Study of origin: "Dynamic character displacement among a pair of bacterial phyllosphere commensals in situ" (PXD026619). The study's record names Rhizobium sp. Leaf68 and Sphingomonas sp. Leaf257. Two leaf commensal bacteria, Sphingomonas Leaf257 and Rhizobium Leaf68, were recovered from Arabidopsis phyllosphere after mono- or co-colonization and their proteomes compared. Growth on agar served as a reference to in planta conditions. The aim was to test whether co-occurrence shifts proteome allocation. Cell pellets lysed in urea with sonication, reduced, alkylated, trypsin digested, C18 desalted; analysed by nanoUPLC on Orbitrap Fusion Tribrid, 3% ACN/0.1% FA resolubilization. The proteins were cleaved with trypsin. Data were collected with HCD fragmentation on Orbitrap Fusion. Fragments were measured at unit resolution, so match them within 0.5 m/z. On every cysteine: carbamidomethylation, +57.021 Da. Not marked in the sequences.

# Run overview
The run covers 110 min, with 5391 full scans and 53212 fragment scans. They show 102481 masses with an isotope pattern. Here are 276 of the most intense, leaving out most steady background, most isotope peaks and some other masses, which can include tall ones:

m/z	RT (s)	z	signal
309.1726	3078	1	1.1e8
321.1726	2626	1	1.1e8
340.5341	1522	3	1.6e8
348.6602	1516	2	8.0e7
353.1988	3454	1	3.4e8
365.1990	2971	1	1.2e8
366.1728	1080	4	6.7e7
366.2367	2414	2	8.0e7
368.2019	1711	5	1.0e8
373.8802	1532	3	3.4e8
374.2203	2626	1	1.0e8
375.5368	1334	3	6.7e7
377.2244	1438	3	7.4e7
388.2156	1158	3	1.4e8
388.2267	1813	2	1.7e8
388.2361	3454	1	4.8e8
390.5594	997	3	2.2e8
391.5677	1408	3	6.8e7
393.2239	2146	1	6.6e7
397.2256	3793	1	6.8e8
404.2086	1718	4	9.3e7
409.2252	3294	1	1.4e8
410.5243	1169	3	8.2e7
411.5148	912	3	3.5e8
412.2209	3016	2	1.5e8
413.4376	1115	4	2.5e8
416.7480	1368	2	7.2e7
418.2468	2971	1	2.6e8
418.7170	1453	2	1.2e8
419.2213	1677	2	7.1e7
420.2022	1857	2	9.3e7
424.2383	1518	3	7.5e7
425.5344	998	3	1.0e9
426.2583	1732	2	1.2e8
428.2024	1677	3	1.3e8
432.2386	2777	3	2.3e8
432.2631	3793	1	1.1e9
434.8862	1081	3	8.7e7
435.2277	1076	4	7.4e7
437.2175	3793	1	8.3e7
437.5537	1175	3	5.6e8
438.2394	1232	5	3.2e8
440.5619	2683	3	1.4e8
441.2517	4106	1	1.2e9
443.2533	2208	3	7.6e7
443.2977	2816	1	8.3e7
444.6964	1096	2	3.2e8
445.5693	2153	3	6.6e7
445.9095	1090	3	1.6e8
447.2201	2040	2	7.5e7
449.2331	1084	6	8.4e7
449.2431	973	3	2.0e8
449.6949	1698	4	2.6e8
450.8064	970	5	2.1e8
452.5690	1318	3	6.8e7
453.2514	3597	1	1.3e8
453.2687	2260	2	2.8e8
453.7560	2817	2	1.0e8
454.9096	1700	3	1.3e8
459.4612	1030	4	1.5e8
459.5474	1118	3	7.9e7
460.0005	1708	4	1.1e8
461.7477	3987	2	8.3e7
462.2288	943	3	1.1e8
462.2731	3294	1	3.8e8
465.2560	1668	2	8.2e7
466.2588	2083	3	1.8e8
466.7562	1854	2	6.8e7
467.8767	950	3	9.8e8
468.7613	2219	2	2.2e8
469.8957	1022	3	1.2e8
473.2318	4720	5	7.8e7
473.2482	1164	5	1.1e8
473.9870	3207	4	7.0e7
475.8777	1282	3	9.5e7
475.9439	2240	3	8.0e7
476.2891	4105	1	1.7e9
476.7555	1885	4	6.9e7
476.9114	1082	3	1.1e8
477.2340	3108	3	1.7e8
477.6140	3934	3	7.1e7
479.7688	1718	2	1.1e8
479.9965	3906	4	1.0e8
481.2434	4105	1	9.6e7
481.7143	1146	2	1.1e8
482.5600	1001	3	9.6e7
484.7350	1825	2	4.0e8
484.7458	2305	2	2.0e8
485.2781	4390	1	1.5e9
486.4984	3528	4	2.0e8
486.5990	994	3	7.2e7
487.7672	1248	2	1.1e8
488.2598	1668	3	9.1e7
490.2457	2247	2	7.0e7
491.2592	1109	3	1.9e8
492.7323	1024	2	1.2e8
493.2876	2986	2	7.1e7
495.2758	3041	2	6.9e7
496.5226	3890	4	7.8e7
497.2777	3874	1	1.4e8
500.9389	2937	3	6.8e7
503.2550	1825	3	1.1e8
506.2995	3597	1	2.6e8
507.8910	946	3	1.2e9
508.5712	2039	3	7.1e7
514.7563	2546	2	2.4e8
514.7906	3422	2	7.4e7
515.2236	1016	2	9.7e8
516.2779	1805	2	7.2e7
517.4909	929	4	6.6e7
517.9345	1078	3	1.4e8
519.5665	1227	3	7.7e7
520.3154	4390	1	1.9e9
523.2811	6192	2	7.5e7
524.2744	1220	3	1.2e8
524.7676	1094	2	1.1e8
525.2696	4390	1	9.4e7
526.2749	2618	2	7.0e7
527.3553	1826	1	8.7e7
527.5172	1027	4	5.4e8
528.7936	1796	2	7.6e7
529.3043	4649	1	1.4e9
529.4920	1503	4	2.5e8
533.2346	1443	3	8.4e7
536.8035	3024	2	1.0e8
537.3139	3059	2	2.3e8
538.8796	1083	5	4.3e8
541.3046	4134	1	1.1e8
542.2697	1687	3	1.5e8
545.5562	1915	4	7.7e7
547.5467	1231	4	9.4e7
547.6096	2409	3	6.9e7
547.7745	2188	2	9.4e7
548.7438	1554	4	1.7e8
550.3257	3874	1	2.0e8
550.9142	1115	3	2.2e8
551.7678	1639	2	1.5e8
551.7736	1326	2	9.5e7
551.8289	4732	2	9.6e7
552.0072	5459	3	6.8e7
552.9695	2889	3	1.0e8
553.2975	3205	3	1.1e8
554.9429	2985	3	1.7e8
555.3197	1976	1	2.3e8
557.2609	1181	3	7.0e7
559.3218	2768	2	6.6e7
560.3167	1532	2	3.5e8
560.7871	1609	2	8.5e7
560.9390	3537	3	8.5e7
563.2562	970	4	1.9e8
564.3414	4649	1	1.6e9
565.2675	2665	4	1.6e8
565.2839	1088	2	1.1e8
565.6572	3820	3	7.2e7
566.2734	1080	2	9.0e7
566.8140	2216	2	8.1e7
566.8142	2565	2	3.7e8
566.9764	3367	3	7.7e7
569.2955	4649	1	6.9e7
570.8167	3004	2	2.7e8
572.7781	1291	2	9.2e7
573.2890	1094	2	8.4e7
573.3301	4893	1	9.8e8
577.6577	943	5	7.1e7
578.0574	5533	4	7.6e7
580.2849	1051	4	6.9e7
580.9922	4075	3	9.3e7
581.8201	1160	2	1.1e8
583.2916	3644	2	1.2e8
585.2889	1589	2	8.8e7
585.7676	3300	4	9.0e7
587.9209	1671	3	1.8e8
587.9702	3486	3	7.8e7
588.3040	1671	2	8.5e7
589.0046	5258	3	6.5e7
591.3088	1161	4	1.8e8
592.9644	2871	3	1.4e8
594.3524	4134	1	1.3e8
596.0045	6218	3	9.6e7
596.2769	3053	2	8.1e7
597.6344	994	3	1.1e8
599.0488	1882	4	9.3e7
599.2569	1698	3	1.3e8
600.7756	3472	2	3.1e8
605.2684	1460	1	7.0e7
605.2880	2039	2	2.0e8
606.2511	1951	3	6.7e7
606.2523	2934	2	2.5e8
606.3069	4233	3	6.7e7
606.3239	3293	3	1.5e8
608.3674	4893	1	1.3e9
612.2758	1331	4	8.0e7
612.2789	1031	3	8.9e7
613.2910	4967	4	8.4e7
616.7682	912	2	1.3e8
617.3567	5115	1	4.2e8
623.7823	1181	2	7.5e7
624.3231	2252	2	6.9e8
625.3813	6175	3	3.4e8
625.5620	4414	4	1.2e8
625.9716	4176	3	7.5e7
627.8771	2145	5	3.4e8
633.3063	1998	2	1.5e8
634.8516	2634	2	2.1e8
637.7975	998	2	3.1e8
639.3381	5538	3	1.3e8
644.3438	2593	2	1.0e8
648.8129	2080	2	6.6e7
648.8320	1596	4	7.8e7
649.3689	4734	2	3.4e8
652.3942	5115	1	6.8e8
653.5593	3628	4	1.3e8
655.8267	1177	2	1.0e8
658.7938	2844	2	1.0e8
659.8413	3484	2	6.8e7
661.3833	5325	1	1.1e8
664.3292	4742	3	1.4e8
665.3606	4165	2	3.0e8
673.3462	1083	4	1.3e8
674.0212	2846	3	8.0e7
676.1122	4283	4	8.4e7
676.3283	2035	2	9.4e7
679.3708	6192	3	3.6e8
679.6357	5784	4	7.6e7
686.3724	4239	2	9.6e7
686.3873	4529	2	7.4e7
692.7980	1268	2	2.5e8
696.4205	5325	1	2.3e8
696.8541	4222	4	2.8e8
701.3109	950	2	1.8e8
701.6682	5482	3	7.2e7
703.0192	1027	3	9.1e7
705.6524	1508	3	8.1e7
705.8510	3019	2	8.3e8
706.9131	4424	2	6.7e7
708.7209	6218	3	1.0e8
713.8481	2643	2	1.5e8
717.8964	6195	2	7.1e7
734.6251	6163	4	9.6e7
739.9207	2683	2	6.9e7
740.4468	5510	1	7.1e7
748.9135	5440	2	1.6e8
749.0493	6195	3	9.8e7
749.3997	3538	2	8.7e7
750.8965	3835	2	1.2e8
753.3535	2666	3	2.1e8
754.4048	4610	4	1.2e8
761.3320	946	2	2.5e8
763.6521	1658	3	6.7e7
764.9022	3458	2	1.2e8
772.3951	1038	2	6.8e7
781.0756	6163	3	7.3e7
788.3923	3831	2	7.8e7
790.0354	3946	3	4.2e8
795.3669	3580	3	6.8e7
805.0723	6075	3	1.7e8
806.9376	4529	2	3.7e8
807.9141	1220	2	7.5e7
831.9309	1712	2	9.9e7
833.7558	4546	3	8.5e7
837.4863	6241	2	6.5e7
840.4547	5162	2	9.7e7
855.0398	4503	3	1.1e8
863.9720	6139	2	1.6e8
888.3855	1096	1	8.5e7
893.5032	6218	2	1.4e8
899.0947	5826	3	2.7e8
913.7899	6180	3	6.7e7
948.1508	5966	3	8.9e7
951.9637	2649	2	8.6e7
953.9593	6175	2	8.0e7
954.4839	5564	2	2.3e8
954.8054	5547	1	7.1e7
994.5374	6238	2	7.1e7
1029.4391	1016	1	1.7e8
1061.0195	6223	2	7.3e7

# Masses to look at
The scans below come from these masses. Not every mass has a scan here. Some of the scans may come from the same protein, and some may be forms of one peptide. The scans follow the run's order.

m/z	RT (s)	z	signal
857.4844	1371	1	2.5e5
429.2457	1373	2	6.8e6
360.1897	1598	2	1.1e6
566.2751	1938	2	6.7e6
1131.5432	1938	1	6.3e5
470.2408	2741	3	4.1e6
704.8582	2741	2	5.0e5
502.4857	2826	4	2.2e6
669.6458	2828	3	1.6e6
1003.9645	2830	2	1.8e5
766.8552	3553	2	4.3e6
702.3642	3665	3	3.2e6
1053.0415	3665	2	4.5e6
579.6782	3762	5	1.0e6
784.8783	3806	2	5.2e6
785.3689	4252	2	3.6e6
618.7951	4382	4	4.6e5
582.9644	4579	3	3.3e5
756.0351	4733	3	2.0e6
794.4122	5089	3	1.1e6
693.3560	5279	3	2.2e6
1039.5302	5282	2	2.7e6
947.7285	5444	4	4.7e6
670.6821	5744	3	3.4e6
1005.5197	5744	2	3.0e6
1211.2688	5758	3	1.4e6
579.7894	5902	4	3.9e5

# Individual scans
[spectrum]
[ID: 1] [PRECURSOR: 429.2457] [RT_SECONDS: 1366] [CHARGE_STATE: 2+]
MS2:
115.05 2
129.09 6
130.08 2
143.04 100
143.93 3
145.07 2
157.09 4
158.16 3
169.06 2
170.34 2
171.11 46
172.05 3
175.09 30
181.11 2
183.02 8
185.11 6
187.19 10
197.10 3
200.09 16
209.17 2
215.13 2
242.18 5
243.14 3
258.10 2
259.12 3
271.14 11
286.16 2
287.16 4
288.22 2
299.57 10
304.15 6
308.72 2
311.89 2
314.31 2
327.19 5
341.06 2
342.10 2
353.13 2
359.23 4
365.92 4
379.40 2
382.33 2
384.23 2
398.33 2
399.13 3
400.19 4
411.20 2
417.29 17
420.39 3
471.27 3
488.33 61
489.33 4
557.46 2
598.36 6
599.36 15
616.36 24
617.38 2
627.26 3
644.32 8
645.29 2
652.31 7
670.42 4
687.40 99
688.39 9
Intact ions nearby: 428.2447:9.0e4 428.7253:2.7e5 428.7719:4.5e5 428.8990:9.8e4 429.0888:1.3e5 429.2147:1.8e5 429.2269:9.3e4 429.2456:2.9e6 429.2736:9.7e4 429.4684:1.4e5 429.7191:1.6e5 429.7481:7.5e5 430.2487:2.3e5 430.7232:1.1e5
Suggested sequence: AVAQALER (fairly confident, 90%)
Interpreted peaks: y1 +R = 175.09; y2 +E = 304.15; y3 +L = 417.29; y4 +A = 488.33; y5 +Q = 616.36; y6 +A = 687.40; b2 +AV = 171.11; b3 +A = 242.18; y1-H2O = 157.09; y2-H2O = 286.16; y2-NH3 = 287.16; y3-NH3 = 400.19; y4-NH3 = 471.27; y5-H2O = 598.36; y5-NH3 = 599.36; y6-NH3 = 670.42; a2 = 143.04; y4 iso1 = 489.33; y5 iso1 = 617.38; y6 iso1 = 688.39

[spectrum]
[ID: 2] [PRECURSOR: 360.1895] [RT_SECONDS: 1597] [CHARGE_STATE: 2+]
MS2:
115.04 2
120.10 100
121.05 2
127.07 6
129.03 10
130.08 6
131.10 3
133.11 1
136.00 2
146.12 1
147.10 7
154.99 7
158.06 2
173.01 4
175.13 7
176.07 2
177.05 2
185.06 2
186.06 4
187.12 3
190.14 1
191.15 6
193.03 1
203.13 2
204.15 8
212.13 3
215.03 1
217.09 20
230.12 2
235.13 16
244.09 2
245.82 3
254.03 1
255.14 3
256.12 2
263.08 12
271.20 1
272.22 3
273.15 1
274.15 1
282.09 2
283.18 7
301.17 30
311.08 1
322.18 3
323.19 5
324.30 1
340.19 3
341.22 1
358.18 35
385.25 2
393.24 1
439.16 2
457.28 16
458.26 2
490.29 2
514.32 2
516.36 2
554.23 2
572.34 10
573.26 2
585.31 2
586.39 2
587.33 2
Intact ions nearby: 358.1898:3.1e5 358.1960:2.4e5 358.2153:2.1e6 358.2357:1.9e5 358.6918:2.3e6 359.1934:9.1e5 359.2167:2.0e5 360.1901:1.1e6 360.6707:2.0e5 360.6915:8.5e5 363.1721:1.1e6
Suggested sequence: FDVGPGK (confident, 99%)
Interpreted peaks: y1 +K = 147.10; y2 +G = 204.15; y3 +P = 301.17; y4 +G = 358.18; y5 +V = 457.28; y6 +D = 572.34; b2 +FD = 263.08; y1-H2O = 129.03; y3-H2O = 283.18; y4-H2O = 340.19; a2 = 235.13; y5 iso1 = 458.26

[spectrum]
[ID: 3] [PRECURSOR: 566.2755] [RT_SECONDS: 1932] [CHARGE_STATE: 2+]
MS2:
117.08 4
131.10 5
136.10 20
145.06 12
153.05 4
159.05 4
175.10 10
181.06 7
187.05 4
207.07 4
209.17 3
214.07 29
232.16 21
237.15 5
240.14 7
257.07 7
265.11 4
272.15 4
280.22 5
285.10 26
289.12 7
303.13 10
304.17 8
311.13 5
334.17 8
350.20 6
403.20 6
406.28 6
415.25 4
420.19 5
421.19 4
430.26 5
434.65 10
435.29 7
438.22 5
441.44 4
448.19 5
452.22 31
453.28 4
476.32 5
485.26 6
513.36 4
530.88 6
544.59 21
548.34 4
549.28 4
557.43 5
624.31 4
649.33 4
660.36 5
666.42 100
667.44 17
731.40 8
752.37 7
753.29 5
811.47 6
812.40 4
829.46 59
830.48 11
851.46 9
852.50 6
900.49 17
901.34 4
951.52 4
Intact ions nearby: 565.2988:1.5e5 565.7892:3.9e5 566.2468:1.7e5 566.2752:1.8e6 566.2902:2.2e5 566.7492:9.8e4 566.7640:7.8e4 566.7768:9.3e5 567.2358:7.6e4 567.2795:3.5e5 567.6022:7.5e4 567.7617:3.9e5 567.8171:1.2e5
Suggested sequence: SGSAYTIYNR (confident, 99%)
Interpreted peaks: y1 +R = 175.10; y2 +N = 289.12; y3 +Y = 452.22; y5 +TI = 666.42; y6 +Y = 829.46; y6++ = 415.25; y7 +A = 900.49; b2 +SG = 145.06; b3 +S = 232.16; b4 +A = 303.13; y2-NH3 = 272.15; y3-NH3 = 435.29; y4-NH3 = 548.34; y5-NH3 = 649.33; y6-H2O = 811.47; b3-H2O = 214.07; b4-H2O = 285.10; b5-H2O = 448.19; a2 = 117.08; a5 = 438.22; imm Y = 136.10; y3 iso1 = 453.28; y5 iso1 = 667.44; y6 iso1 = 830.48; y7 iso1 = 901.34

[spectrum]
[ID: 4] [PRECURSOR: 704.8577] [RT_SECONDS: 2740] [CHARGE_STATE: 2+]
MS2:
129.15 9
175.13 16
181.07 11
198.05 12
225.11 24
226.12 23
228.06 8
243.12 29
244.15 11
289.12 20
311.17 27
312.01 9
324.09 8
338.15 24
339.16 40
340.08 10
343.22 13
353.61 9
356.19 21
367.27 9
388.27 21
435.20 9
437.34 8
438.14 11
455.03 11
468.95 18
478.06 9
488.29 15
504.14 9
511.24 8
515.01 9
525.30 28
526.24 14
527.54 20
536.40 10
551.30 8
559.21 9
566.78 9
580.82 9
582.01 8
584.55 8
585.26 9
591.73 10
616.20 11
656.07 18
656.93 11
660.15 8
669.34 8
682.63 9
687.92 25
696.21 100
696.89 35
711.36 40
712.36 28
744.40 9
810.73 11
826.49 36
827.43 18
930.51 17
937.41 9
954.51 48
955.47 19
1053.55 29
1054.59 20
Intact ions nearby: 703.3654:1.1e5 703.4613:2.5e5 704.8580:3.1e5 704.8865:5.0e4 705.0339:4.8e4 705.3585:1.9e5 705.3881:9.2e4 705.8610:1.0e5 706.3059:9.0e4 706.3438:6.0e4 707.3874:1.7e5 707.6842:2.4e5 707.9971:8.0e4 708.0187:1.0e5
Suggested sequence: QNIVQDWHVNR (confident, 99%)
Interpreted peaks: y1 +R = 175.13; y2 +N = 289.12; y3 +V = 388.27; y4 +H = 525.30; y5 +W = 711.36; y6 +D = 826.49; y7 +Q = 954.51; y8 +V = 1053.55; b2 +QN = 243.12; b3 +I = 356.19; y7-NH3 = 937.41; b2-H2O = 225.11; b3-H2O = 338.15; b3-NH3 = 339.16; b4-H2O = 437.34; b4-NH3 = 438.14; prec-H2O++ = 696.21; y6 iso1 = 827.43; y7 iso1 = 955.47; y8 iso1 = 1054.59

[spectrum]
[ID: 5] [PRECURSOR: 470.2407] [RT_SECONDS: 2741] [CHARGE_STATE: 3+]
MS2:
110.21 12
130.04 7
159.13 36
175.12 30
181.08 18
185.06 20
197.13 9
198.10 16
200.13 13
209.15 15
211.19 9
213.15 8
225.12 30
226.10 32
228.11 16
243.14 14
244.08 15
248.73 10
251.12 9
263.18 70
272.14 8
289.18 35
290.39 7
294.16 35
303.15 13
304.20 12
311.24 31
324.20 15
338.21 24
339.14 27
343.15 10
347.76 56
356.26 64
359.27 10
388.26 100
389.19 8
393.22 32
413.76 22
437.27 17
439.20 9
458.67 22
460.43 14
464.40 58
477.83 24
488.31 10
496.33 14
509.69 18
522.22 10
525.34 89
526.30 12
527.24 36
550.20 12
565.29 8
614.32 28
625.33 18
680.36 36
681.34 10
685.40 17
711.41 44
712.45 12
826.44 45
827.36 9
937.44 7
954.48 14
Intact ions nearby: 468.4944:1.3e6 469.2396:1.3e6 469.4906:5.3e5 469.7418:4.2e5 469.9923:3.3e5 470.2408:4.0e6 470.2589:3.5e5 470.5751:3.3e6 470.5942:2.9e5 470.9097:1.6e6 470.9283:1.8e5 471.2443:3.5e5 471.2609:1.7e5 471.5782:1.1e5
Same neutral mass as scan 4, in a different charge state and at about the same time. The peaks in common include scan 4's b2, y1, y2, y3, y4, y5, y6 and y7.
Suggested sequence: QNIVQDWHVNR (confident, 99%)
Interpreted peaks: y1 +R = 175.12; y2 +N = 289.18; y3 +V = 388.26; y4 +H = 525.34; y4++ = 263.18; y5 +W = 711.41; y6 +D = 826.44; y6++ = 413.76; y7 +Q = 954.48; y7++ = 477.83; y8++ +V = 527.24; b2 +QN = 243.14; y2-NH3 = 272.14; y7-NH3 = 937.44; b2-H2O = 225.12; b2-NH3 = 226.10; b3-H2O = 338.21; b4-H2O = 437.27; b6-H2O = 680.36; b3 or y5++ = 356.26; prec-H2O+++ = 464.40; imm H = 110.21; imm W = 159.13; y3 iso1 = 389.19; y4 iso1 = 526.30; b6-H2O iso1 = 681.34; y5 iso1 = 712.45; y6 iso1 = 827.36

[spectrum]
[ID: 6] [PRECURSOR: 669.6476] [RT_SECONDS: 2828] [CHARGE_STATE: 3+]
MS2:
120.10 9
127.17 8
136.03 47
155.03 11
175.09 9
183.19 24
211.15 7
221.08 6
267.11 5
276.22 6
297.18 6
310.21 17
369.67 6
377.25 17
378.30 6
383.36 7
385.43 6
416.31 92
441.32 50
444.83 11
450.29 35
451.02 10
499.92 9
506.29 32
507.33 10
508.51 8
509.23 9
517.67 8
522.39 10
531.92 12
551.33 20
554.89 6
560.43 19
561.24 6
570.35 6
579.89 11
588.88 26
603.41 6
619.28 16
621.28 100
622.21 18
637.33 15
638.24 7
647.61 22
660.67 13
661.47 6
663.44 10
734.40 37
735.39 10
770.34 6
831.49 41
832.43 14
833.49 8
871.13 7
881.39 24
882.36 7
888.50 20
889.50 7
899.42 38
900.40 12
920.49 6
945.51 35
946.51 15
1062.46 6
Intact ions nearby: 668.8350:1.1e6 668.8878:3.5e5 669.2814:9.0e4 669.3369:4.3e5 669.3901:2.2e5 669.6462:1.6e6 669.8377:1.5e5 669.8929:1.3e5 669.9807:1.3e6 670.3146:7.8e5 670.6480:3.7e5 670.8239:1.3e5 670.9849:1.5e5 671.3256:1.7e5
Suggested sequence: EHRVDFDYGGPIDETTR (confident, 99%)
Interpreted peaks: y1 +R = 175.09; y2 +T = 276.22; y3 +T = 377.25; y4 +E = 506.29; y5 +D = 621.28; y6 +I = 734.40; y7 +P = 831.49; y7++ = 416.31; y8 +G = 888.50; y8++ = 444.83; y9 +G = 945.51; y10++ +Y = 554.89; y15++ = 871.13; b2 +EH = 267.11; b4 +RV = 522.39; b7 +DFD = 899.42; b7++ = 450.29; b8 +Y = 1062.46; b8++ = 531.92; b9++ +G = 560.43; b10++ +G = 588.88; b5-H2O = 619.28; b7-H2O = 881.39; b9-H2O++ = 551.33; b10-H2O++ = 579.89; b5 or b11++ = 637.33; imm F = 120.10; imm Y = 136.03; y3 iso1 = 378.30; y4 iso1 = 507.33; y5 iso1 = 622.21; y6 iso1 = 735.39; y7 iso1 = 832.43; y8 iso1 = 889.50; b7 iso1 = 900.40; y9 iso1 = 946.51

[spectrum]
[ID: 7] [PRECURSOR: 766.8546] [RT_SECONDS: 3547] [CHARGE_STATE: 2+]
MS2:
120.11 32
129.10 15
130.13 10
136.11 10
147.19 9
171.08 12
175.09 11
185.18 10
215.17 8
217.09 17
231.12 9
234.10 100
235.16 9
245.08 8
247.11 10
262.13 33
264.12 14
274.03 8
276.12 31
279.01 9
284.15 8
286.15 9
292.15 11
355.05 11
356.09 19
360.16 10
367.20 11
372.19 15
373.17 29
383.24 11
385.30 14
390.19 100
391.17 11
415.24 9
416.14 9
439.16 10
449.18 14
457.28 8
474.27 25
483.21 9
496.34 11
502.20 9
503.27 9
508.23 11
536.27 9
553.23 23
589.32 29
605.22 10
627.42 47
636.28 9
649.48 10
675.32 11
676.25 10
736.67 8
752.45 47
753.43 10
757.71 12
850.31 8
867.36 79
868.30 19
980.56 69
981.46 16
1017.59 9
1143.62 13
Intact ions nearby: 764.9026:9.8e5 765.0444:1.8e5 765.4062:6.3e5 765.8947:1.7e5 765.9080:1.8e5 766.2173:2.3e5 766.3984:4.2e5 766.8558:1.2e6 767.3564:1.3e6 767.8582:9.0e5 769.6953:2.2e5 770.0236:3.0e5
Suggested sequence: NFQYLDYDNGGVK (confident, 99%)
Interpreted peaks: y1 +K = 147.19; y4 +GGV = 360.16; y5 +N = 474.27; y6 +D = 589.32; y7 +Y = 752.45; y8 +D = 867.36; y9 +L = 980.56; y10 +Y = 1143.62; y11++ +Q = 636.28; b2 +NF = 262.13; b3 +Q = 390.19; b4 +Y = 553.23; y1-H2O = 129.10; y5-NH3 = 457.28; y11-H2O++ = 627.42; b2-NH3 = 245.08; b3-H2O = 372.19; b3-NH3 = 373.17; b4-NH3 = 536.27; a2 = 234.10; y3-NH3 or y6-H2O++ = 286.15; prec-H2O++ = 757.71; imm F = 120.11; imm Y = 136.11; b3 iso1 = 391.17; y7 iso1 = 753.43; y8 iso1 = 868.30; y9 iso1 = 981.46

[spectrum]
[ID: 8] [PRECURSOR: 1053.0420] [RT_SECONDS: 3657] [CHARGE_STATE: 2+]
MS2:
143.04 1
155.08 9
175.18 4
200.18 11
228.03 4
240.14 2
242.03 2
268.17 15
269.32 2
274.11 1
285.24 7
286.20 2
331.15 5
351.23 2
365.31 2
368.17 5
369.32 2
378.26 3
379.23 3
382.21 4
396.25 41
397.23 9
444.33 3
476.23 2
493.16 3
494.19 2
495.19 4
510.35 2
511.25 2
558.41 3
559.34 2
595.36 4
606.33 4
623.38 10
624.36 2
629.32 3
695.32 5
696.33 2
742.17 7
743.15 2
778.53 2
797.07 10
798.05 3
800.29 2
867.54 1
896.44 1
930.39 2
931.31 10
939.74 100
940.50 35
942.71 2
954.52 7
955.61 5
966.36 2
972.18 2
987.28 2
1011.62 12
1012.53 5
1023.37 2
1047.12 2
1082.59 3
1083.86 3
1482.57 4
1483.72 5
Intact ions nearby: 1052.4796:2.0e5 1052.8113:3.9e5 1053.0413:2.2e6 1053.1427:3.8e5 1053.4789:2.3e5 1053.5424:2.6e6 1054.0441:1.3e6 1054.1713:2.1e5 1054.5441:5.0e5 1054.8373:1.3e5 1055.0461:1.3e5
Suggested sequence: NIPGLQPSDTAGPGGNANIGVR (confident, 98%)
Interpreted peaks: y1 +R = 175.18; y2 +V = 274.11; y3 +G = 331.15; y4 +I = 444.33; y5 +N = 558.41; y6 +A = 629.32; y8 +GN = 800.29; y10 +PG = 954.52; y11 +G = 1011.62; y12 +A = 1082.59; y16 = 1482.57; y16++ = 742.17; y20++ = 939.74; b2 +NI = 228.03; b4 +PG = 382.21; b5 +L = 495.19; b6 +Q = 623.38; y17-H2O++ = 797.07; b6-NH3 = 606.33; a2 = 200.18; a6 = 595.36; b6 iso1 = 624.36; y10 iso1 = 955.61; y11 iso1 = 1012.53

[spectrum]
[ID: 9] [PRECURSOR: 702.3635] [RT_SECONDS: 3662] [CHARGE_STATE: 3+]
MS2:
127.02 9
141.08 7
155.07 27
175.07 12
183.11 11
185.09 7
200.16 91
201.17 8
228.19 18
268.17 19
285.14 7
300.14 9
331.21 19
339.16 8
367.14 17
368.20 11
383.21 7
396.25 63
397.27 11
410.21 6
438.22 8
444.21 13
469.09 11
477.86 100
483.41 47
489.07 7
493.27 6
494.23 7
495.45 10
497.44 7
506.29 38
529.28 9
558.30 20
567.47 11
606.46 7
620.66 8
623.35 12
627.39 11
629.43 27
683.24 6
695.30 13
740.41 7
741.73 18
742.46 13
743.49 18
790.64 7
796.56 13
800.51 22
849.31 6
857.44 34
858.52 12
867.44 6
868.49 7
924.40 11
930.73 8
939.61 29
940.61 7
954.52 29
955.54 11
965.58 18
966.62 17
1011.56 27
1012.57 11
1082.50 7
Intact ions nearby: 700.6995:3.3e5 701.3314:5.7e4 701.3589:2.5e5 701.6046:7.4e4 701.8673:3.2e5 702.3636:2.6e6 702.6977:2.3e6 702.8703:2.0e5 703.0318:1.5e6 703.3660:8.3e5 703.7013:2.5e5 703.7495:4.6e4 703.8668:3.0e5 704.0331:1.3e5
The same neutral mass as scan 8, at another charge and at about the same time. Recurring here: that scan's y4, y5, y6, y8, y10, y11, y12 and y20++.
Suggested sequence: NIPGLQPSDTAGPGGNANIGVR (confident, 98%)
Interpreted peaks: y1 +R = 175.07; y3 +GV = 331.21; y4 +I = 444.21; y5 +N = 558.30; y6 +A = 629.43; y7 +N = 743.49; y8 +G = 800.51; y9 +G = 857.44; y10 +P = 954.52; y10++ = 477.86; y11 +G = 1011.56; y11++ = 506.29; y12 +A = 1082.50; y20++ = 939.61; b2 +NI = 228.19; b5 +PGL = 495.45; b6 +Q = 623.35; y11-H2O++ = 497.44; b6-NH3 = 606.46; b12-H2O++ = 567.47; a2 = 200.16; y9 iso1 = 858.52; y10 iso1 = 955.54; y11 iso1 = 1012.57

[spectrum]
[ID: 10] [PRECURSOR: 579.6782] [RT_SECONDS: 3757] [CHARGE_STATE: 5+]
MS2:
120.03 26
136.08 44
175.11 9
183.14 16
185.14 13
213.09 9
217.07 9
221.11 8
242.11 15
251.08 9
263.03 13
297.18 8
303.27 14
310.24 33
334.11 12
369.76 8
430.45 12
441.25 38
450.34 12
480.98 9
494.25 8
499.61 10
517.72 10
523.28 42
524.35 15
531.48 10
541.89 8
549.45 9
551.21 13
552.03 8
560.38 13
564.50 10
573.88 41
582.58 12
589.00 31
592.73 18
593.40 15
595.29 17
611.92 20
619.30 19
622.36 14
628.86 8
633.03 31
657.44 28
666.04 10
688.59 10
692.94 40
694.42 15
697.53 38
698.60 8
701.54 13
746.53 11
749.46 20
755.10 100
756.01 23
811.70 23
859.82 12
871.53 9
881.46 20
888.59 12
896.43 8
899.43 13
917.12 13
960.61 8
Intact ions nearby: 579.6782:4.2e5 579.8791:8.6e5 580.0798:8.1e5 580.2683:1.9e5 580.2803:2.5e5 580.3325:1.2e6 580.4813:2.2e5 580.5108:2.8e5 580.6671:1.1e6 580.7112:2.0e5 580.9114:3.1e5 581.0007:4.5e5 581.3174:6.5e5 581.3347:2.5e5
Relative to scan 6, this peptide measures about 887.43 Da heavier. Recurring here: scan 6's b7, b7++, b9++, b10++ and y1. Shifted by that mass, divided by the ion's charge: that scan's y7++ to 859.82 (y15++ here).
Suggested sequence: EHRVDFDYGGPIDETTRFHVGGYAR (confident, 99%)
Interpreted peaks: y1 +R = 175.11; y5 = 523.28; y6 +V = 622.36; y11++ = 633.03; y12++ +E = 697.53; y13++ +D = 755.10; y14++ +I = 811.70; y15++ +P = 859.82; y15+++ = 573.88; b7 = 899.43; b7++ = 450.34; b9++ +YG = 560.38; b10++ +G = 589.00; b5-H2O = 619.30; b7-H2O = 881.46; y17+++ or b16+++ = 611.92; y17++ or b16++ = 917.12; imm F = 120.03; imm Y = 136.08; y5 iso1 = 524.35

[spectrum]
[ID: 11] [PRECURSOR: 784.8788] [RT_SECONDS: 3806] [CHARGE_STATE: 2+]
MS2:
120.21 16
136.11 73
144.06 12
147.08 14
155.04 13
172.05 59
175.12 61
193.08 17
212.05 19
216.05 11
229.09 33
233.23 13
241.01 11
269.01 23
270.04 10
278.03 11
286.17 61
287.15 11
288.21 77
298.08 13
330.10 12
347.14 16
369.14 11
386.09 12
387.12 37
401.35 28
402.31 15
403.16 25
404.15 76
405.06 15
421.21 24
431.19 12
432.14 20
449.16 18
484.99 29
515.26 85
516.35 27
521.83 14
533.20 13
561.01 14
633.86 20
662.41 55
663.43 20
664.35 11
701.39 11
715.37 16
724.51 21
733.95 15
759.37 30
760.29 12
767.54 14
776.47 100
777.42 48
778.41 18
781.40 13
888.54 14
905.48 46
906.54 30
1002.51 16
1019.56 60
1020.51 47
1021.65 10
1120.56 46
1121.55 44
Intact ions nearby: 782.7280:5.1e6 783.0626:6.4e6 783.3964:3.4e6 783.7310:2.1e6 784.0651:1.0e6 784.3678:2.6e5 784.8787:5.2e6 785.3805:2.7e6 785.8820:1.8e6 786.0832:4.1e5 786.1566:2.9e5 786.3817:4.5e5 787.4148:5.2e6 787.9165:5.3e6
Suggested sequence: NGGGYTNENFNILR (confident, 99%)
Interpreted peaks: y1 +R = 175.12; y2 +L = 288.21; y3 +I = 401.35; y4 +N = 515.26; y5 +F = 662.41; y6 +N = 776.47; y7 +E = 905.48; y8 +N = 1019.56; y9 +T = 1120.56; y9++ = 561.01; b2 +NG = 172.05; b3 +G = 229.09; b4 +G = 286.17; b5 +Y = 449.16; y6-NH3 = 759.37; y8-NH3 = 1002.51; b2-NH3 = 155.04; b3-NH3 = 212.05; b4-NH3 = 269.01; b5-H2O = 431.19; b5-NH3 = 432.14; b6-NH3 = 533.20; a2 = 144.06; a5 = 421.21; imm F = 120.21; imm Y = 136.11; y4 iso1 = 516.35; y5 iso1 = 663.43; y6-NH3 iso1 = 760.29; y6 iso1 = 777.42; y7 iso1 = 906.54; y8 iso1 = 1020.51

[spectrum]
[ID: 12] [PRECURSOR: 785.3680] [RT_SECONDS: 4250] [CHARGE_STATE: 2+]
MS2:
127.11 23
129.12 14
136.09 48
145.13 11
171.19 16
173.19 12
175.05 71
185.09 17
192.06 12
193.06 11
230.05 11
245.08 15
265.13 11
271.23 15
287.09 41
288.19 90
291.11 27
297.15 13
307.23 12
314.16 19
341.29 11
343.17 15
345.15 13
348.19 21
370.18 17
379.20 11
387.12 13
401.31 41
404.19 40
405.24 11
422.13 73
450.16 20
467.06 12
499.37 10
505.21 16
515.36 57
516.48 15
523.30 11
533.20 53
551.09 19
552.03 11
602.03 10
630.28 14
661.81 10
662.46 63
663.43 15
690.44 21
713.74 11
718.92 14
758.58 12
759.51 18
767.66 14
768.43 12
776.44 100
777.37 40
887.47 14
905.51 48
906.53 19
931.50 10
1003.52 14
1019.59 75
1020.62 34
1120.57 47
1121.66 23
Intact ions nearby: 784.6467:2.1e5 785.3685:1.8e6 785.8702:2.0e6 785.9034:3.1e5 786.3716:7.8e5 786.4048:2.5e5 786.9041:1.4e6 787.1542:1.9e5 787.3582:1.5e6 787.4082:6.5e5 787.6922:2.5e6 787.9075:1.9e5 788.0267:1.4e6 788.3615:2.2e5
Suggested sequence: DGGGYTNENFNILR (confident, 99%)
Interpreted peaks: y1 +R = 175.05; y2 +L = 288.19; y3 +I = 401.31; y4 +N = 515.36; y5 +F = 662.46; y7 +EN = 905.51; y8 +N = 1019.59; y9 +T = 1120.57; b2 +DG = 173.19; b3 +G = 230.05; b4 +G = 287.09; b5 +Y = 450.16; b6 +T = 551.09; y2-NH3 = 271.23; y7-H2O = 887.47; b6-H2O = 533.20; a2 = 145.13; a5 = 422.13; a6 = 523.30; imm Y = 136.09; y4 iso1 = 516.48; y5 iso1 = 663.43; y7 iso1 = 906.53; y8 iso1 = 1020.62; y9 iso1 = 1121.66

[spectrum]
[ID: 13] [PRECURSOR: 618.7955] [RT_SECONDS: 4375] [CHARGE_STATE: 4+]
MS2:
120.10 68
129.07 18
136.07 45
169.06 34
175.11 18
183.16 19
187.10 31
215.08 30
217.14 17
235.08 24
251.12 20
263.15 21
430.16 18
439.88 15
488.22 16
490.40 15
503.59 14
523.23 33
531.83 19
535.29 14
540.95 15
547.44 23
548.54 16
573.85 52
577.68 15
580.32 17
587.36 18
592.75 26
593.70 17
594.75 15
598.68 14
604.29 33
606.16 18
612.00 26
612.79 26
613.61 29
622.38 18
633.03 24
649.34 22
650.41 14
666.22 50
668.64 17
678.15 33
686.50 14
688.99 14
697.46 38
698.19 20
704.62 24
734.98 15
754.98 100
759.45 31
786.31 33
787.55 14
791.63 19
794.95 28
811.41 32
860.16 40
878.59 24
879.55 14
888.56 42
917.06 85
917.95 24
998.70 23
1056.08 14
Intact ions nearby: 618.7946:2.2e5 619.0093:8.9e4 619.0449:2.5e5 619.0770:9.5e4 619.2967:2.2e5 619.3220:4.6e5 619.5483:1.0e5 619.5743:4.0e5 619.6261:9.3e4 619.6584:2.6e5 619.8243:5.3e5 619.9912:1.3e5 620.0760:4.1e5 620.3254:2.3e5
Against scan 10, the neutral mass is about 422.20 Da lighter. Recurring here: scan 10's y1, y5, y6, y11++, y13++, y14++, y15++ and y15+++.
Suggested sequence: VDFDYGGPIDETTRFHVGGYAR (confident, 99%)
Interpreted peaks: y1 +R = 175.11; y5 = 523.23; y6 +V = 622.38; y7 +H = 759.45; y9++ +RF = 531.83; y11++ +TT = 633.03; y13++ +DE = 754.98; y14++ +I = 811.41; y15++ +P = 860.16; y15+++ = 573.85; y16+++ +G = 592.75; y17++ +G = 917.06; y18++ +Y = 998.70; y18+++ = 666.22; y19++ +D = 1056.08; y19+++ = 704.62; b2 +VD = 215.08; y6-H2O = 604.29; a2 = 187.10; y12++ or b6 = 697.46; y16++ or y8-H2O = 888.56; imm F = 120.10; imm Y = 136.07

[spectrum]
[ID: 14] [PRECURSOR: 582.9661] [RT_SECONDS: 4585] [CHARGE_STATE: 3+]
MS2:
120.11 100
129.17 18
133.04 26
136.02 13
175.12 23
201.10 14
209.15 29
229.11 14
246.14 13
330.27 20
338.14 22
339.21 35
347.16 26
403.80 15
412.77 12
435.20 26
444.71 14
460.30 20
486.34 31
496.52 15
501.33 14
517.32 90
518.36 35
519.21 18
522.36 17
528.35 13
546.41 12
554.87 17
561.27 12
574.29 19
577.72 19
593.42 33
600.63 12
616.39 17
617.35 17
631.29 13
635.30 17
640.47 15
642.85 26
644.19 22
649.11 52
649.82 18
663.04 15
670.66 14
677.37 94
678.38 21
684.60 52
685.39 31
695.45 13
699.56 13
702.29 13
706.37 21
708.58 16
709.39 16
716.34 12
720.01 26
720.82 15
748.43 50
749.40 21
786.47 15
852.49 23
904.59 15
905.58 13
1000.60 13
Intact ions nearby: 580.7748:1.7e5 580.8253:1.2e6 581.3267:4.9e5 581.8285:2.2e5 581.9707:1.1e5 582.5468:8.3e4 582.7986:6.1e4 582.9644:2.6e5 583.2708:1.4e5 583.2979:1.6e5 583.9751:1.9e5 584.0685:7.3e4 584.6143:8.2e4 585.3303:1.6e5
Suggested sequence: ALLHSICGFACGLTAR (confident, 99%)
Interpreted peaks: y1 +R = 175.12; y2 +A = 246.14; y3 +T = 347.16; y4 +L = 460.30; y5 +G = 517.32; y6 +C = 677.37; y6++ = 339.21; y7 +A = 748.43; b4 = 435.20; b5 +S = 522.36; b8 +ICG = 852.49; y2-NH3 = 229.11; b12-H2O++ or b6 = 635.30; imm F = 120.11; y5 iso1 = 518.36; y6 iso1 = 678.38; y7 iso1 = 749.40

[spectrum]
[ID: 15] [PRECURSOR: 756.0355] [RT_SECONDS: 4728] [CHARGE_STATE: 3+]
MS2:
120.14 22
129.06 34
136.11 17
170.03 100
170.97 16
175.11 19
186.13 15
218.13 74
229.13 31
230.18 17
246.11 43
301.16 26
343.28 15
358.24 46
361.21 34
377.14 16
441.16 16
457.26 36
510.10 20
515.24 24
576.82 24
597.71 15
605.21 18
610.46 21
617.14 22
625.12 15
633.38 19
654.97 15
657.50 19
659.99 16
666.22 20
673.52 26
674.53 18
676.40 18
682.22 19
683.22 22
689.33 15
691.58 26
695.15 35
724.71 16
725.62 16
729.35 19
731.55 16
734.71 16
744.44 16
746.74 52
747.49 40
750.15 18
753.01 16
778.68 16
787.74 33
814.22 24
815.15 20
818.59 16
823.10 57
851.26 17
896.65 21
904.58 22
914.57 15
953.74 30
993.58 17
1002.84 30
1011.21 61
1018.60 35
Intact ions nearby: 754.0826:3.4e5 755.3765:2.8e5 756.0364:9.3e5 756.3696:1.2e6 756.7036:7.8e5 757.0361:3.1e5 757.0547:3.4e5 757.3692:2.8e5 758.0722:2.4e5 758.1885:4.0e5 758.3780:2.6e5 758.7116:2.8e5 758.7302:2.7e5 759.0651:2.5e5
Relative to scan 2, this peptide measures about 1546.72 Da heavier. The peaks in common include that scan's y3, y4 and y5.
Suggested sequence: NMDNFANNLTLNGKFDVGPGK (confident, 99%)
Interpreted peaks: y3 +PGK = 301.16; y4 +G = 358.24; y5 +V = 457.26; y9 = 904.58; y10 +N = 1018.60; y10++ = 510.10; y12++ +TL = 617.14; y13++ +L = 673.52; y15++ +NN = 787.74; y16++ +A = 823.10; y18++ +NF = 953.74; y19++ +D = 1011.21; b2 +NM = 246.11; b3 +D = 361.21; b11++ = 625.12; y1-H2O = 129.06; y2-H2O = 186.13; b5-NH3 = 605.21; a2 = 218.13; b2-NH3 or y5++ = 229.13; y17++ or b16-H2O++ = 896.65; prec-H2O+++ = 750.15; imm F = 120.14

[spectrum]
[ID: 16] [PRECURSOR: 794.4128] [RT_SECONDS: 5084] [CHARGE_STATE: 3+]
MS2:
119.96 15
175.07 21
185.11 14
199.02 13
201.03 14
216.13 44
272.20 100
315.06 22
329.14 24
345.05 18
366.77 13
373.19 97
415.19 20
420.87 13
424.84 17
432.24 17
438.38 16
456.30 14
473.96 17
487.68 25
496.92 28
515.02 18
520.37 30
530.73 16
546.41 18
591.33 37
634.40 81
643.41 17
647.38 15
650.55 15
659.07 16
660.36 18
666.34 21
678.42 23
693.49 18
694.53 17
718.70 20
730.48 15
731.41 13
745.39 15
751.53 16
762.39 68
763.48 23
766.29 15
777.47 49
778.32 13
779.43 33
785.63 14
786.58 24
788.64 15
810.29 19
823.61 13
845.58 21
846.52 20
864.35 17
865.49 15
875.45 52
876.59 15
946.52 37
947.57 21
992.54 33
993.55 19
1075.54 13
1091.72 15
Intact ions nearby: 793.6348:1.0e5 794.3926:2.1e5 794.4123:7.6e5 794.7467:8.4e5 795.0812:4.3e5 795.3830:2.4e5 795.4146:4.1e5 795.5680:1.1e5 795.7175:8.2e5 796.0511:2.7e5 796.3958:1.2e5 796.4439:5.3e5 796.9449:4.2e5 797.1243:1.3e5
Suggested sequence: FRSSISVSQVSQEAIQNFTPR (confident, 99%)
Interpreted peaks: y1 +R = 175.07; y2 +P = 272.20; y3 +T = 373.19; y4 +F = 520.37; y5 +N = 634.40; y6 +Q = 762.39; y7 +I = 875.45; y7++ = 438.38; y8 +A = 946.52; y8++ = 473.96; y9 +E = 1075.54; b5 = 591.33; b6 +S = 678.42; b7 +V = 777.47; b9 +SQ = 992.54; b9++ = 496.92; b10 +V = 1091.72; b10++ = 546.41; b13++ +SQE = 718.70; b6-H2O = 660.36; prec-H2O+++ = 788.64; y6 iso1 = 763.48; b7 iso1 = 778.32; y7 iso1 = 876.59; y8 iso1 = 947.57; b9 iso1 = 993.55

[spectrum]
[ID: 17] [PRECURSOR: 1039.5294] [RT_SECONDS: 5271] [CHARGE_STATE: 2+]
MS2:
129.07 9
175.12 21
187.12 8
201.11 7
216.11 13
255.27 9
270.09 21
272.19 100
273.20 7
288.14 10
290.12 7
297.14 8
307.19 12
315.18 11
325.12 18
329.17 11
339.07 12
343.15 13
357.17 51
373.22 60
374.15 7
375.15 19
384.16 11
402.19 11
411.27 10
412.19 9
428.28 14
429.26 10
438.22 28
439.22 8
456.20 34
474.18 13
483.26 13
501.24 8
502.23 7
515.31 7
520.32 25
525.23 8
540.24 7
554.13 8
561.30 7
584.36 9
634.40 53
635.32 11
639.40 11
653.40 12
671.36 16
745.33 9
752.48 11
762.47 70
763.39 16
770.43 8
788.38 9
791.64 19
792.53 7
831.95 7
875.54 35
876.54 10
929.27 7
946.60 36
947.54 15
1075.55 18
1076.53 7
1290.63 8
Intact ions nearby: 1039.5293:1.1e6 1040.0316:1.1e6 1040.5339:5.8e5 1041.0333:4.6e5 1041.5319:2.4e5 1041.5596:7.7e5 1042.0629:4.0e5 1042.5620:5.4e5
Against scan 16, this peptide measures about 303.17 Da lighter. The peaks in common include scan 16's y2, y3, y4, y5, y6, y7, y8 and y9. Shifted by that mass: that scan's b5 to 288.14 (b3 here), b6 to 375.15 (b4 here), b7 to 474.18 (b5 here), b10 to 788.38 (b8 here).
Suggested sequence: SSISVSQVSQEAIQNFTPR (confident, 99%)
Interpreted peaks: y2 +PR = 272.19; y3 +T = 373.22; y4 +F = 520.32; y5 +N = 634.40; y6 +Q = 762.47; y7 +I = 875.54; y8 +A = 946.60; y9 +E = 1075.55; y11 +SQ = 1290.63; b3 +SSI = 288.14; b4 +S = 375.15; b5 +V = 474.18; b6 +S = 561.30; b8 +QV = 788.38; y2-NH3 = 255.27; y6-NH3 = 745.33; b3-H2O = 270.09; b4-H2O = 357.17; b5-H2O = 456.20; b7-H2O = 671.36; b8-H2O = 770.43; b2 or y1 = 175.12; y3 iso1 = 374.15; y5 iso1 = 635.32; y6 iso1 = 763.39; y7 iso1 = 876.54; y8 iso1 = 947.54; y9 iso1 = 1076.53

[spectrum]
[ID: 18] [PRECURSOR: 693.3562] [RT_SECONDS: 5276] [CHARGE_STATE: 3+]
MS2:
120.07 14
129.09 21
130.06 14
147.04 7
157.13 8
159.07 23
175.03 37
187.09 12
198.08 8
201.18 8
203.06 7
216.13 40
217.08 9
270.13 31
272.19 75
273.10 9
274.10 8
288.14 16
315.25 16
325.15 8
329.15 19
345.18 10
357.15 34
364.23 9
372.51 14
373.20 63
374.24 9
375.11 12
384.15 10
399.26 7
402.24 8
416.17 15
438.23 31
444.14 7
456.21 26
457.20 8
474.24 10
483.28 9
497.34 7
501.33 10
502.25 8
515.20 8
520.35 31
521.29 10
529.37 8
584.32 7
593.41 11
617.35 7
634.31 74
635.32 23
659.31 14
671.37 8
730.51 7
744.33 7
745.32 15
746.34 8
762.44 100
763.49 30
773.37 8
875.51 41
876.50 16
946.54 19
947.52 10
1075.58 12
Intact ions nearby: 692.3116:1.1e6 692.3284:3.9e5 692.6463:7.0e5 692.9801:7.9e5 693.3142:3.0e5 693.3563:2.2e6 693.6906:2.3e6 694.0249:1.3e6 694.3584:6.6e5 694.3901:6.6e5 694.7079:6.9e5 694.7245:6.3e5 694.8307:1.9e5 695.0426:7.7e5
Same neutral mass as scan 17, at another charge and at about the same time. Recurring here: that scan's y2, y3, y4, y5, y6, y7, y8 and y9.
Suggested sequence: SSISVSQVSQEAIQNFTPR (confident, 99%)
Interpreted peaks: y2 +PR = 272.19; y3 +T = 373.20; y3++ = 187.09; y4 +F = 520.35; y5 +N = 634.31; y6 +Q = 762.44; y7 +I = 875.51; y8 +A = 946.54; y9 +E = 1075.58; b3 +SSI = 288.14; b4 +S = 375.11; b5 +V = 474.24; b9++ = 438.23; b13++ = 659.31; y5-NH3 = 617.35; y6-H2O = 744.33; y9-H2O++ = 529.37; b3-H2O = 270.13; b4-H2O = 357.15; b5-H2O = 456.21; b7-H2O = 671.37; a2 = 147.04; b2 or y1 = 175.03; b12-H2O++ or y10-H2O++ = 593.41; imm F = 120.07; y3 iso1 = 374.24; b5-H2O iso1 = 457.20; y4 iso1 = 521.29; y5 iso1 = 635.32; y6 iso1 = 763.49; y7 iso1 = 876.50; y8 iso1 = 947.52

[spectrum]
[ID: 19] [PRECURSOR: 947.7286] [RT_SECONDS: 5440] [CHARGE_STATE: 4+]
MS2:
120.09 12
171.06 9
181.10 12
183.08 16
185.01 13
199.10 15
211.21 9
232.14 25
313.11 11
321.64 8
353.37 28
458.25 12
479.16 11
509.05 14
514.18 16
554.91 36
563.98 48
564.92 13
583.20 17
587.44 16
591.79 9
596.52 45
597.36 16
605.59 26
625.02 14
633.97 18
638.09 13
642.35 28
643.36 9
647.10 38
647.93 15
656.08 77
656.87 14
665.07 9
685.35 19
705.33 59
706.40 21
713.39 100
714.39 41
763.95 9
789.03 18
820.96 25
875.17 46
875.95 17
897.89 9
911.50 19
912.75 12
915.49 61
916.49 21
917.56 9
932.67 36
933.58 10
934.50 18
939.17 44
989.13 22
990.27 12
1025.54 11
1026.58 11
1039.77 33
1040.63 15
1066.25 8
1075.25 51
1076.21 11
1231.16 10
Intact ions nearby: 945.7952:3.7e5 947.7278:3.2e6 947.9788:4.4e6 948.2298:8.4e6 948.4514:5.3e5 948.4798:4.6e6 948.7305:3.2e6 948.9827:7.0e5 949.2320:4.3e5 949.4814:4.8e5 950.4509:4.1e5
Suggested sequence: RLDEQAPTNTTTPTLATLDGN(deam)RVTGFTPLPNFDGR (fairly confident, 90%)
Interpreted peaks: y2 +GR = 232.14; y6 = 705.33; y6++ = 353.37; y8 +PL = 915.49; y8++ = 458.25; y16++ = 875.17; y17++ +D = 932.67; y18++ +L = 989.13; y19++ +T = 1039.77; y20++ +A = 1075.25; b4 = 514.18; b5 +Q = 642.35; b5++ = 321.64; b6 +A = 713.39; b8 +PT = 911.50; b9 +N = 1025.54; b10++ +T = 563.98; b12++ +TT = 665.07; b14++ +PT = 763.95; y20-H2O++ = 1066.25; a6 = 685.35; imm F = 120.09; b5 iso1 = 643.36; y6 iso1 = 706.40; b6 iso1 = 714.39; y8 iso1 = 916.49

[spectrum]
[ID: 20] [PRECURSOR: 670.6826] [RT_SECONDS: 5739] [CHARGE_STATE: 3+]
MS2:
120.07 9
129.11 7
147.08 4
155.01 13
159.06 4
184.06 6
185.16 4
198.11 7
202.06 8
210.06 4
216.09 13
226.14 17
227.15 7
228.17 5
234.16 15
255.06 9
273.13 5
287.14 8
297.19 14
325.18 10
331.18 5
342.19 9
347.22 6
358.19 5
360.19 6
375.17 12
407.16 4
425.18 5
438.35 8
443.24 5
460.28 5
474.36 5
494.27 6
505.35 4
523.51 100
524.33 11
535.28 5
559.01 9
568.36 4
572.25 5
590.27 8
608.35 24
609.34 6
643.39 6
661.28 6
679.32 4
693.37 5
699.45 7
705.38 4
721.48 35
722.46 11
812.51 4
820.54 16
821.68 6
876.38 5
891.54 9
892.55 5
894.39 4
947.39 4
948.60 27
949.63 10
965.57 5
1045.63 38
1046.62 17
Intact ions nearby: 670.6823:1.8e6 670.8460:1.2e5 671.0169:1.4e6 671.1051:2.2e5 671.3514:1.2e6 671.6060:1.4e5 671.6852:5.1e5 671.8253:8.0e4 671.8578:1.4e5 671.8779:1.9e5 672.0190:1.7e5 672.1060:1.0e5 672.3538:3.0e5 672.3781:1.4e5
Suggested sequence: GGSASTFASQAPGAVINFISK (confident, 99%)
Interpreted peaks: y1 +K = 147.08; y2 +S = 234.16; y3 +I = 347.22; y4 +F = 494.27; y5 +N = 608.35; y6 +I = 721.48; y7 +V = 820.54; y8 +A = 891.54; y9 +G = 948.60; y10 +P = 1045.63; y10++ = 523.51; y11++ +A = 559.01; b3 +GGS = 202.06; b4 +A = 273.13; b5 +S = 360.19; b8 +TFA = 679.32; b10 +SQ = 894.39; b11 +A = 965.57; y1-H2O = 129.11; y2-H2O = 216.09; b3-H2O = 184.06; b4-H2O = 255.06; b5-H2O = 342.19; b6-H2O = 443.24; b8-H2O = 661.28; b10-H2O = 876.38; b7-H2O or y5-H2O = 590.27; imm F = 120.07; y5 iso1 = 609.34; y6 iso1 = 722.46; y7 iso1 = 821.68; y8 iso1 = 892.55; y9 iso1 = 949.63; y10 iso1 = 1046.62

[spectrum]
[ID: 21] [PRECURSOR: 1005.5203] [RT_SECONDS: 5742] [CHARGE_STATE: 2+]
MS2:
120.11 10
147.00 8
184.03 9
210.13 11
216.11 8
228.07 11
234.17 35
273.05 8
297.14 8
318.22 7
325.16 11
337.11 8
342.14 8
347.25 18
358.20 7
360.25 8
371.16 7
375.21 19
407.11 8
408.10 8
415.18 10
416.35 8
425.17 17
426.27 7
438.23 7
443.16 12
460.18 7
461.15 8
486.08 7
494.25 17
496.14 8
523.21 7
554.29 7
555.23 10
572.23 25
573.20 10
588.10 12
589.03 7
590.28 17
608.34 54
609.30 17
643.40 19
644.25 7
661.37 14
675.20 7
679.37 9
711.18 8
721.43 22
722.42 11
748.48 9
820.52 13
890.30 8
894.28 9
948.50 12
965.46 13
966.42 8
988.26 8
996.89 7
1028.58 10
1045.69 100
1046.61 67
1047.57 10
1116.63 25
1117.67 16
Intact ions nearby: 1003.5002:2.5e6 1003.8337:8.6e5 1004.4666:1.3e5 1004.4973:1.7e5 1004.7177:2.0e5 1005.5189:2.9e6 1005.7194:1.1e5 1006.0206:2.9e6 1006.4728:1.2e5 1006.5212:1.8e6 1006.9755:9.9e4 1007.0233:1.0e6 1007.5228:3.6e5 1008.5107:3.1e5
The same neutral mass as scan 20, at another charge and at about the same time. Recurring here: that scan's y1, y2, y3, y4, y5, y6, y7 and y10.
Suggested sequence: GGSASTFASQAPGAVINFISK (confident, 99%)
Interpreted peaks: y1 +K = 147.00; y2 +S = 234.17; y3 +I = 347.25; y4 +F = 494.25; y5 +N = 608.34; y6 +I = 721.43; y7 +V = 820.52; y10 +PGA = 1045.69; y11 +A = 1116.63; b4 = 273.05; b5 +S = 360.25; b6 +T = 461.15; b8 +FA = 679.37; b10 +SQ = 894.28; b11 +A = 965.46; y2-H2O = 216.11; y10-NH3 = 1028.58; b3-H2O = 184.03; b5-H2O = 342.14; b6-H2O = 443.16; b7-H2O = 590.28; b8-H2O = 661.37; b9-H2O = 748.48; y9 or y19++ = 948.50; imm F = 120.11; y5 iso1 = 609.30; y6 iso1 = 722.42; b11 iso1 = 966.42; y10 iso1 = 1046.61; y11 iso1 = 1117.67

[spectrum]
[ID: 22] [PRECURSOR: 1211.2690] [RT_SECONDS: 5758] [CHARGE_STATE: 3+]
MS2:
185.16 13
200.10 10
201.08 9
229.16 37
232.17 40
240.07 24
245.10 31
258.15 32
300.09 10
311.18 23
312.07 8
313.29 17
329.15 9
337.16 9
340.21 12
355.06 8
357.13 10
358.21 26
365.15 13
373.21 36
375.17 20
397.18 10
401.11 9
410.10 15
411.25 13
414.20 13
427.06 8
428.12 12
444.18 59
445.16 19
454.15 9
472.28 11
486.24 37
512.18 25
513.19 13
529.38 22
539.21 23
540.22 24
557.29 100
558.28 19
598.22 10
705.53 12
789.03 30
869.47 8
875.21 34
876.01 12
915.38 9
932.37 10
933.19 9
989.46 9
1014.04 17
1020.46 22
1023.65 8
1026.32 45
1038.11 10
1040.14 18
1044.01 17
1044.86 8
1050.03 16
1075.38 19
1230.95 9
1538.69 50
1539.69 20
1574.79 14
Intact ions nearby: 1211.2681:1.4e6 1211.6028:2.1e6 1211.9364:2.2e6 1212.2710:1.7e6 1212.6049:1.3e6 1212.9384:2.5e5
Against scan 19, the neutral mass is about 156.10 Da lighter. Recurring here: that scan's y2, y8, y16++, y17++, y18++ and y20++. Moved by the same mass: scan 19's b4 to 358.21 (b3 here), b5 to 486.24 (b4 here), b6 to 557.29 (b5 here), b9 to 869.47 (b8 here).
Suggested sequence: LDEQAPTNTTTPTLATLDGN(deam)RVTGFTPLPNFDGR (fairly confident, 85%)
Interpreted peaks: y2 +GR = 232.17; y8 = 915.38; y14++ = 789.03; y16++ +GN(deam) = 875.21; y17++ +D = 932.37; y18++ +L = 989.46; y20++ +AT = 1075.38; y23++ +PTL = 1230.95; y29++ = 1538.69; y29+++ = 1026.32; b2 +LD = 229.16; b3 +E = 358.21; b4 +Q = 486.24; b5 +A = 557.29; b8 +PTN = 869.47; y3-H2O = 329.15; b3-H2O = 340.21; b5-H2O = 539.21; b5-NH3 = 540.22; b5 iso1 = 558.28

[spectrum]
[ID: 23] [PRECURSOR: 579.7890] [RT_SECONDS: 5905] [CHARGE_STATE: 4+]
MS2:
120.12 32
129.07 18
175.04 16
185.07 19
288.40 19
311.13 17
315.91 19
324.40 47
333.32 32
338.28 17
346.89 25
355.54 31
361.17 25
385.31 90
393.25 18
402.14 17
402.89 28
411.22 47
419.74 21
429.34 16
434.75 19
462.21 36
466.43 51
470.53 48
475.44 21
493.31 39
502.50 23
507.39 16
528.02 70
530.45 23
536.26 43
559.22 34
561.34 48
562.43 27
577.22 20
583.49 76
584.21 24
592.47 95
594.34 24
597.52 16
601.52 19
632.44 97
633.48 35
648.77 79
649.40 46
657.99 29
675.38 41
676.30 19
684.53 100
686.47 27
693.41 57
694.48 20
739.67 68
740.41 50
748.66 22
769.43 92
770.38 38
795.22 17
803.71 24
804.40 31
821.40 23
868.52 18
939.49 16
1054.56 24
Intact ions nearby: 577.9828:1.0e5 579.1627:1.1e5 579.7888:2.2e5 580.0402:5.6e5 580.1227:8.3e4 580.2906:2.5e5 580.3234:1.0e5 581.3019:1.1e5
Suggested sequence: QSHGPSVQQALEDAVHAVTGER (confident, 99%)
Interpreted peaks: y1 +R = 175.04; y3 +GE = 361.17; y4 +T = 462.21; y5 +V = 561.34; y6 +A = 632.44; y7 +H = 769.43; y7++ = 385.31; y8 +V = 868.52; y8++ = 434.75; y9 +A = 939.49; y9++ = 470.53; y10 +D = 1054.56; y10++ = 528.02; y11++ +E = 592.47; y12++ +L = 648.77; y13++ +A = 684.53; y14++ +Q = 748.66; b5 = 507.39; b6 +S = 594.34; b7 +V = 693.41; b8 +Q = 821.40; b8++ = 411.22; b9++ +Q = 475.44; b4-NH3 = 393.25; b6-NH3 = 577.22; b7-H2O or y13-H2O++ = 675.38; y6 iso1 = 633.48; b7 iso1 = 694.48; y7 iso1 = 770.38

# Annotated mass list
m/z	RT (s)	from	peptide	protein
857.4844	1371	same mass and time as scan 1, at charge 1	AVAQALER	-
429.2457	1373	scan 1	AVAQALER	-
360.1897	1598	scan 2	FDVGPGK	TonB-dependent receptor (A0A147J1V7)
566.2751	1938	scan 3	SGSAYTIYNR	TonB-dependent receptor (A0A147J1V7)
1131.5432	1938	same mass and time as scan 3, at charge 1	SGSAYTIYNR	TonB-dependent receptor (A0A147J1V7)
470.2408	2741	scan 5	QNIVQDWHVNR	TonB-dependent receptor (A0A147J1V7)
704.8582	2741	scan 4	QNIVQDWHVNR	TonB-dependent receptor (A0A147J1V7)
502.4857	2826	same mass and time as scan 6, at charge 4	EHRVDFDYGGPIDETTR	TonB-dependent receptor (A0A147J1V7)
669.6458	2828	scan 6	EHRVDFDYGGPIDETTR	TonB-dependent receptor (A0A147J1V7)
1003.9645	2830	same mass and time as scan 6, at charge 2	EHRVDFDYGGPIDETTR	TonB-dependent receptor (A0A147J1V7)
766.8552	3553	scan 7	NFQYLDYDNGGVK	TonB-dependent receptor (A0A147J1V7)
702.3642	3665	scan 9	NIPGLQPSDTAGPGGNANIGVR	TonB-dependent receptor (A0A147J1V7)
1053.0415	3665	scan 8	NIPGLQPSDTAGPGGNANIGVR	TonB-dependent receptor (A0A147J1V7)
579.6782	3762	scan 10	EHRVDFDYGGPIDETTRFHVGGYAR	TonB-dependent receptor (A0A147J1V7)
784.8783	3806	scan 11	NGGGYTNENFNILR	a variant or close relative of TonB-dependent receptor (A0A147J1V7)
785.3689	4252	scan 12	DGGGYTNENFNILR	TonB-dependent receptor (A0A147J1V7)
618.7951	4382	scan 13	VDFDYGGPIDETTRFHVGGYAR	TonB-dependent receptor (A0A147J1V7)
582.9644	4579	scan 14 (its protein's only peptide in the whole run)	ALLHSICGFACGLTAR	Bestrophin (A0A7Y7QZ47) (rests on one peptide)
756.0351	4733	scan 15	NMDNFANNLTLNGKFDVGPGK	TonB-dependent receptor (A0A147J1V7)
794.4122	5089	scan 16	FRSSISVSQVSQEAIQNFTPR	TonB-dependent receptor (A0A147J1V7)
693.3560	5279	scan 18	SSISVSQVSQEAIQNFTPR	TonB-dependent receptor (A0A147J1V7)
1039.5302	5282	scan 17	SSISVSQVSQEAIQNFTPR	TonB-dependent receptor (A0A147J1V7)
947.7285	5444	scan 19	RLDEQAPTNTTTPTLATLDGN(deam)RVTGFTPLPNFDGR	a variant or close relative of TonB-dependent receptor (A0A147J1V7)
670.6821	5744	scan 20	GGSASTFASQAPGAVINFISK	TonB-dependent receptor (A0A147J1V7)
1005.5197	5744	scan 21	GGSASTFASQAPGAVINFISK	TonB-dependent receptor (A0A147J1V7)
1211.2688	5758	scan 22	LDEQAPTNTTTPTLATLDGN(deam)RVTGFTPLPNFDGR	a variant or close relative of TonB-dependent receptor (A0A147J1V7)
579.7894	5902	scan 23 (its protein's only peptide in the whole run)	QSHGPSVQQALEDAVHAVTGER	truA (rests on one peptide)

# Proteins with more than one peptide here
- Scans 2, 3, 4, 5, 6, 7, 8, 9, 10, 11, 12, 13, 15, 16, 17, 18, 19, 20, 21 and 22: 16 peptides of TonB-dependent receptor (SB4_02445, A0A147J1V7, Sphingomonas sanguinis) or of its close relatives.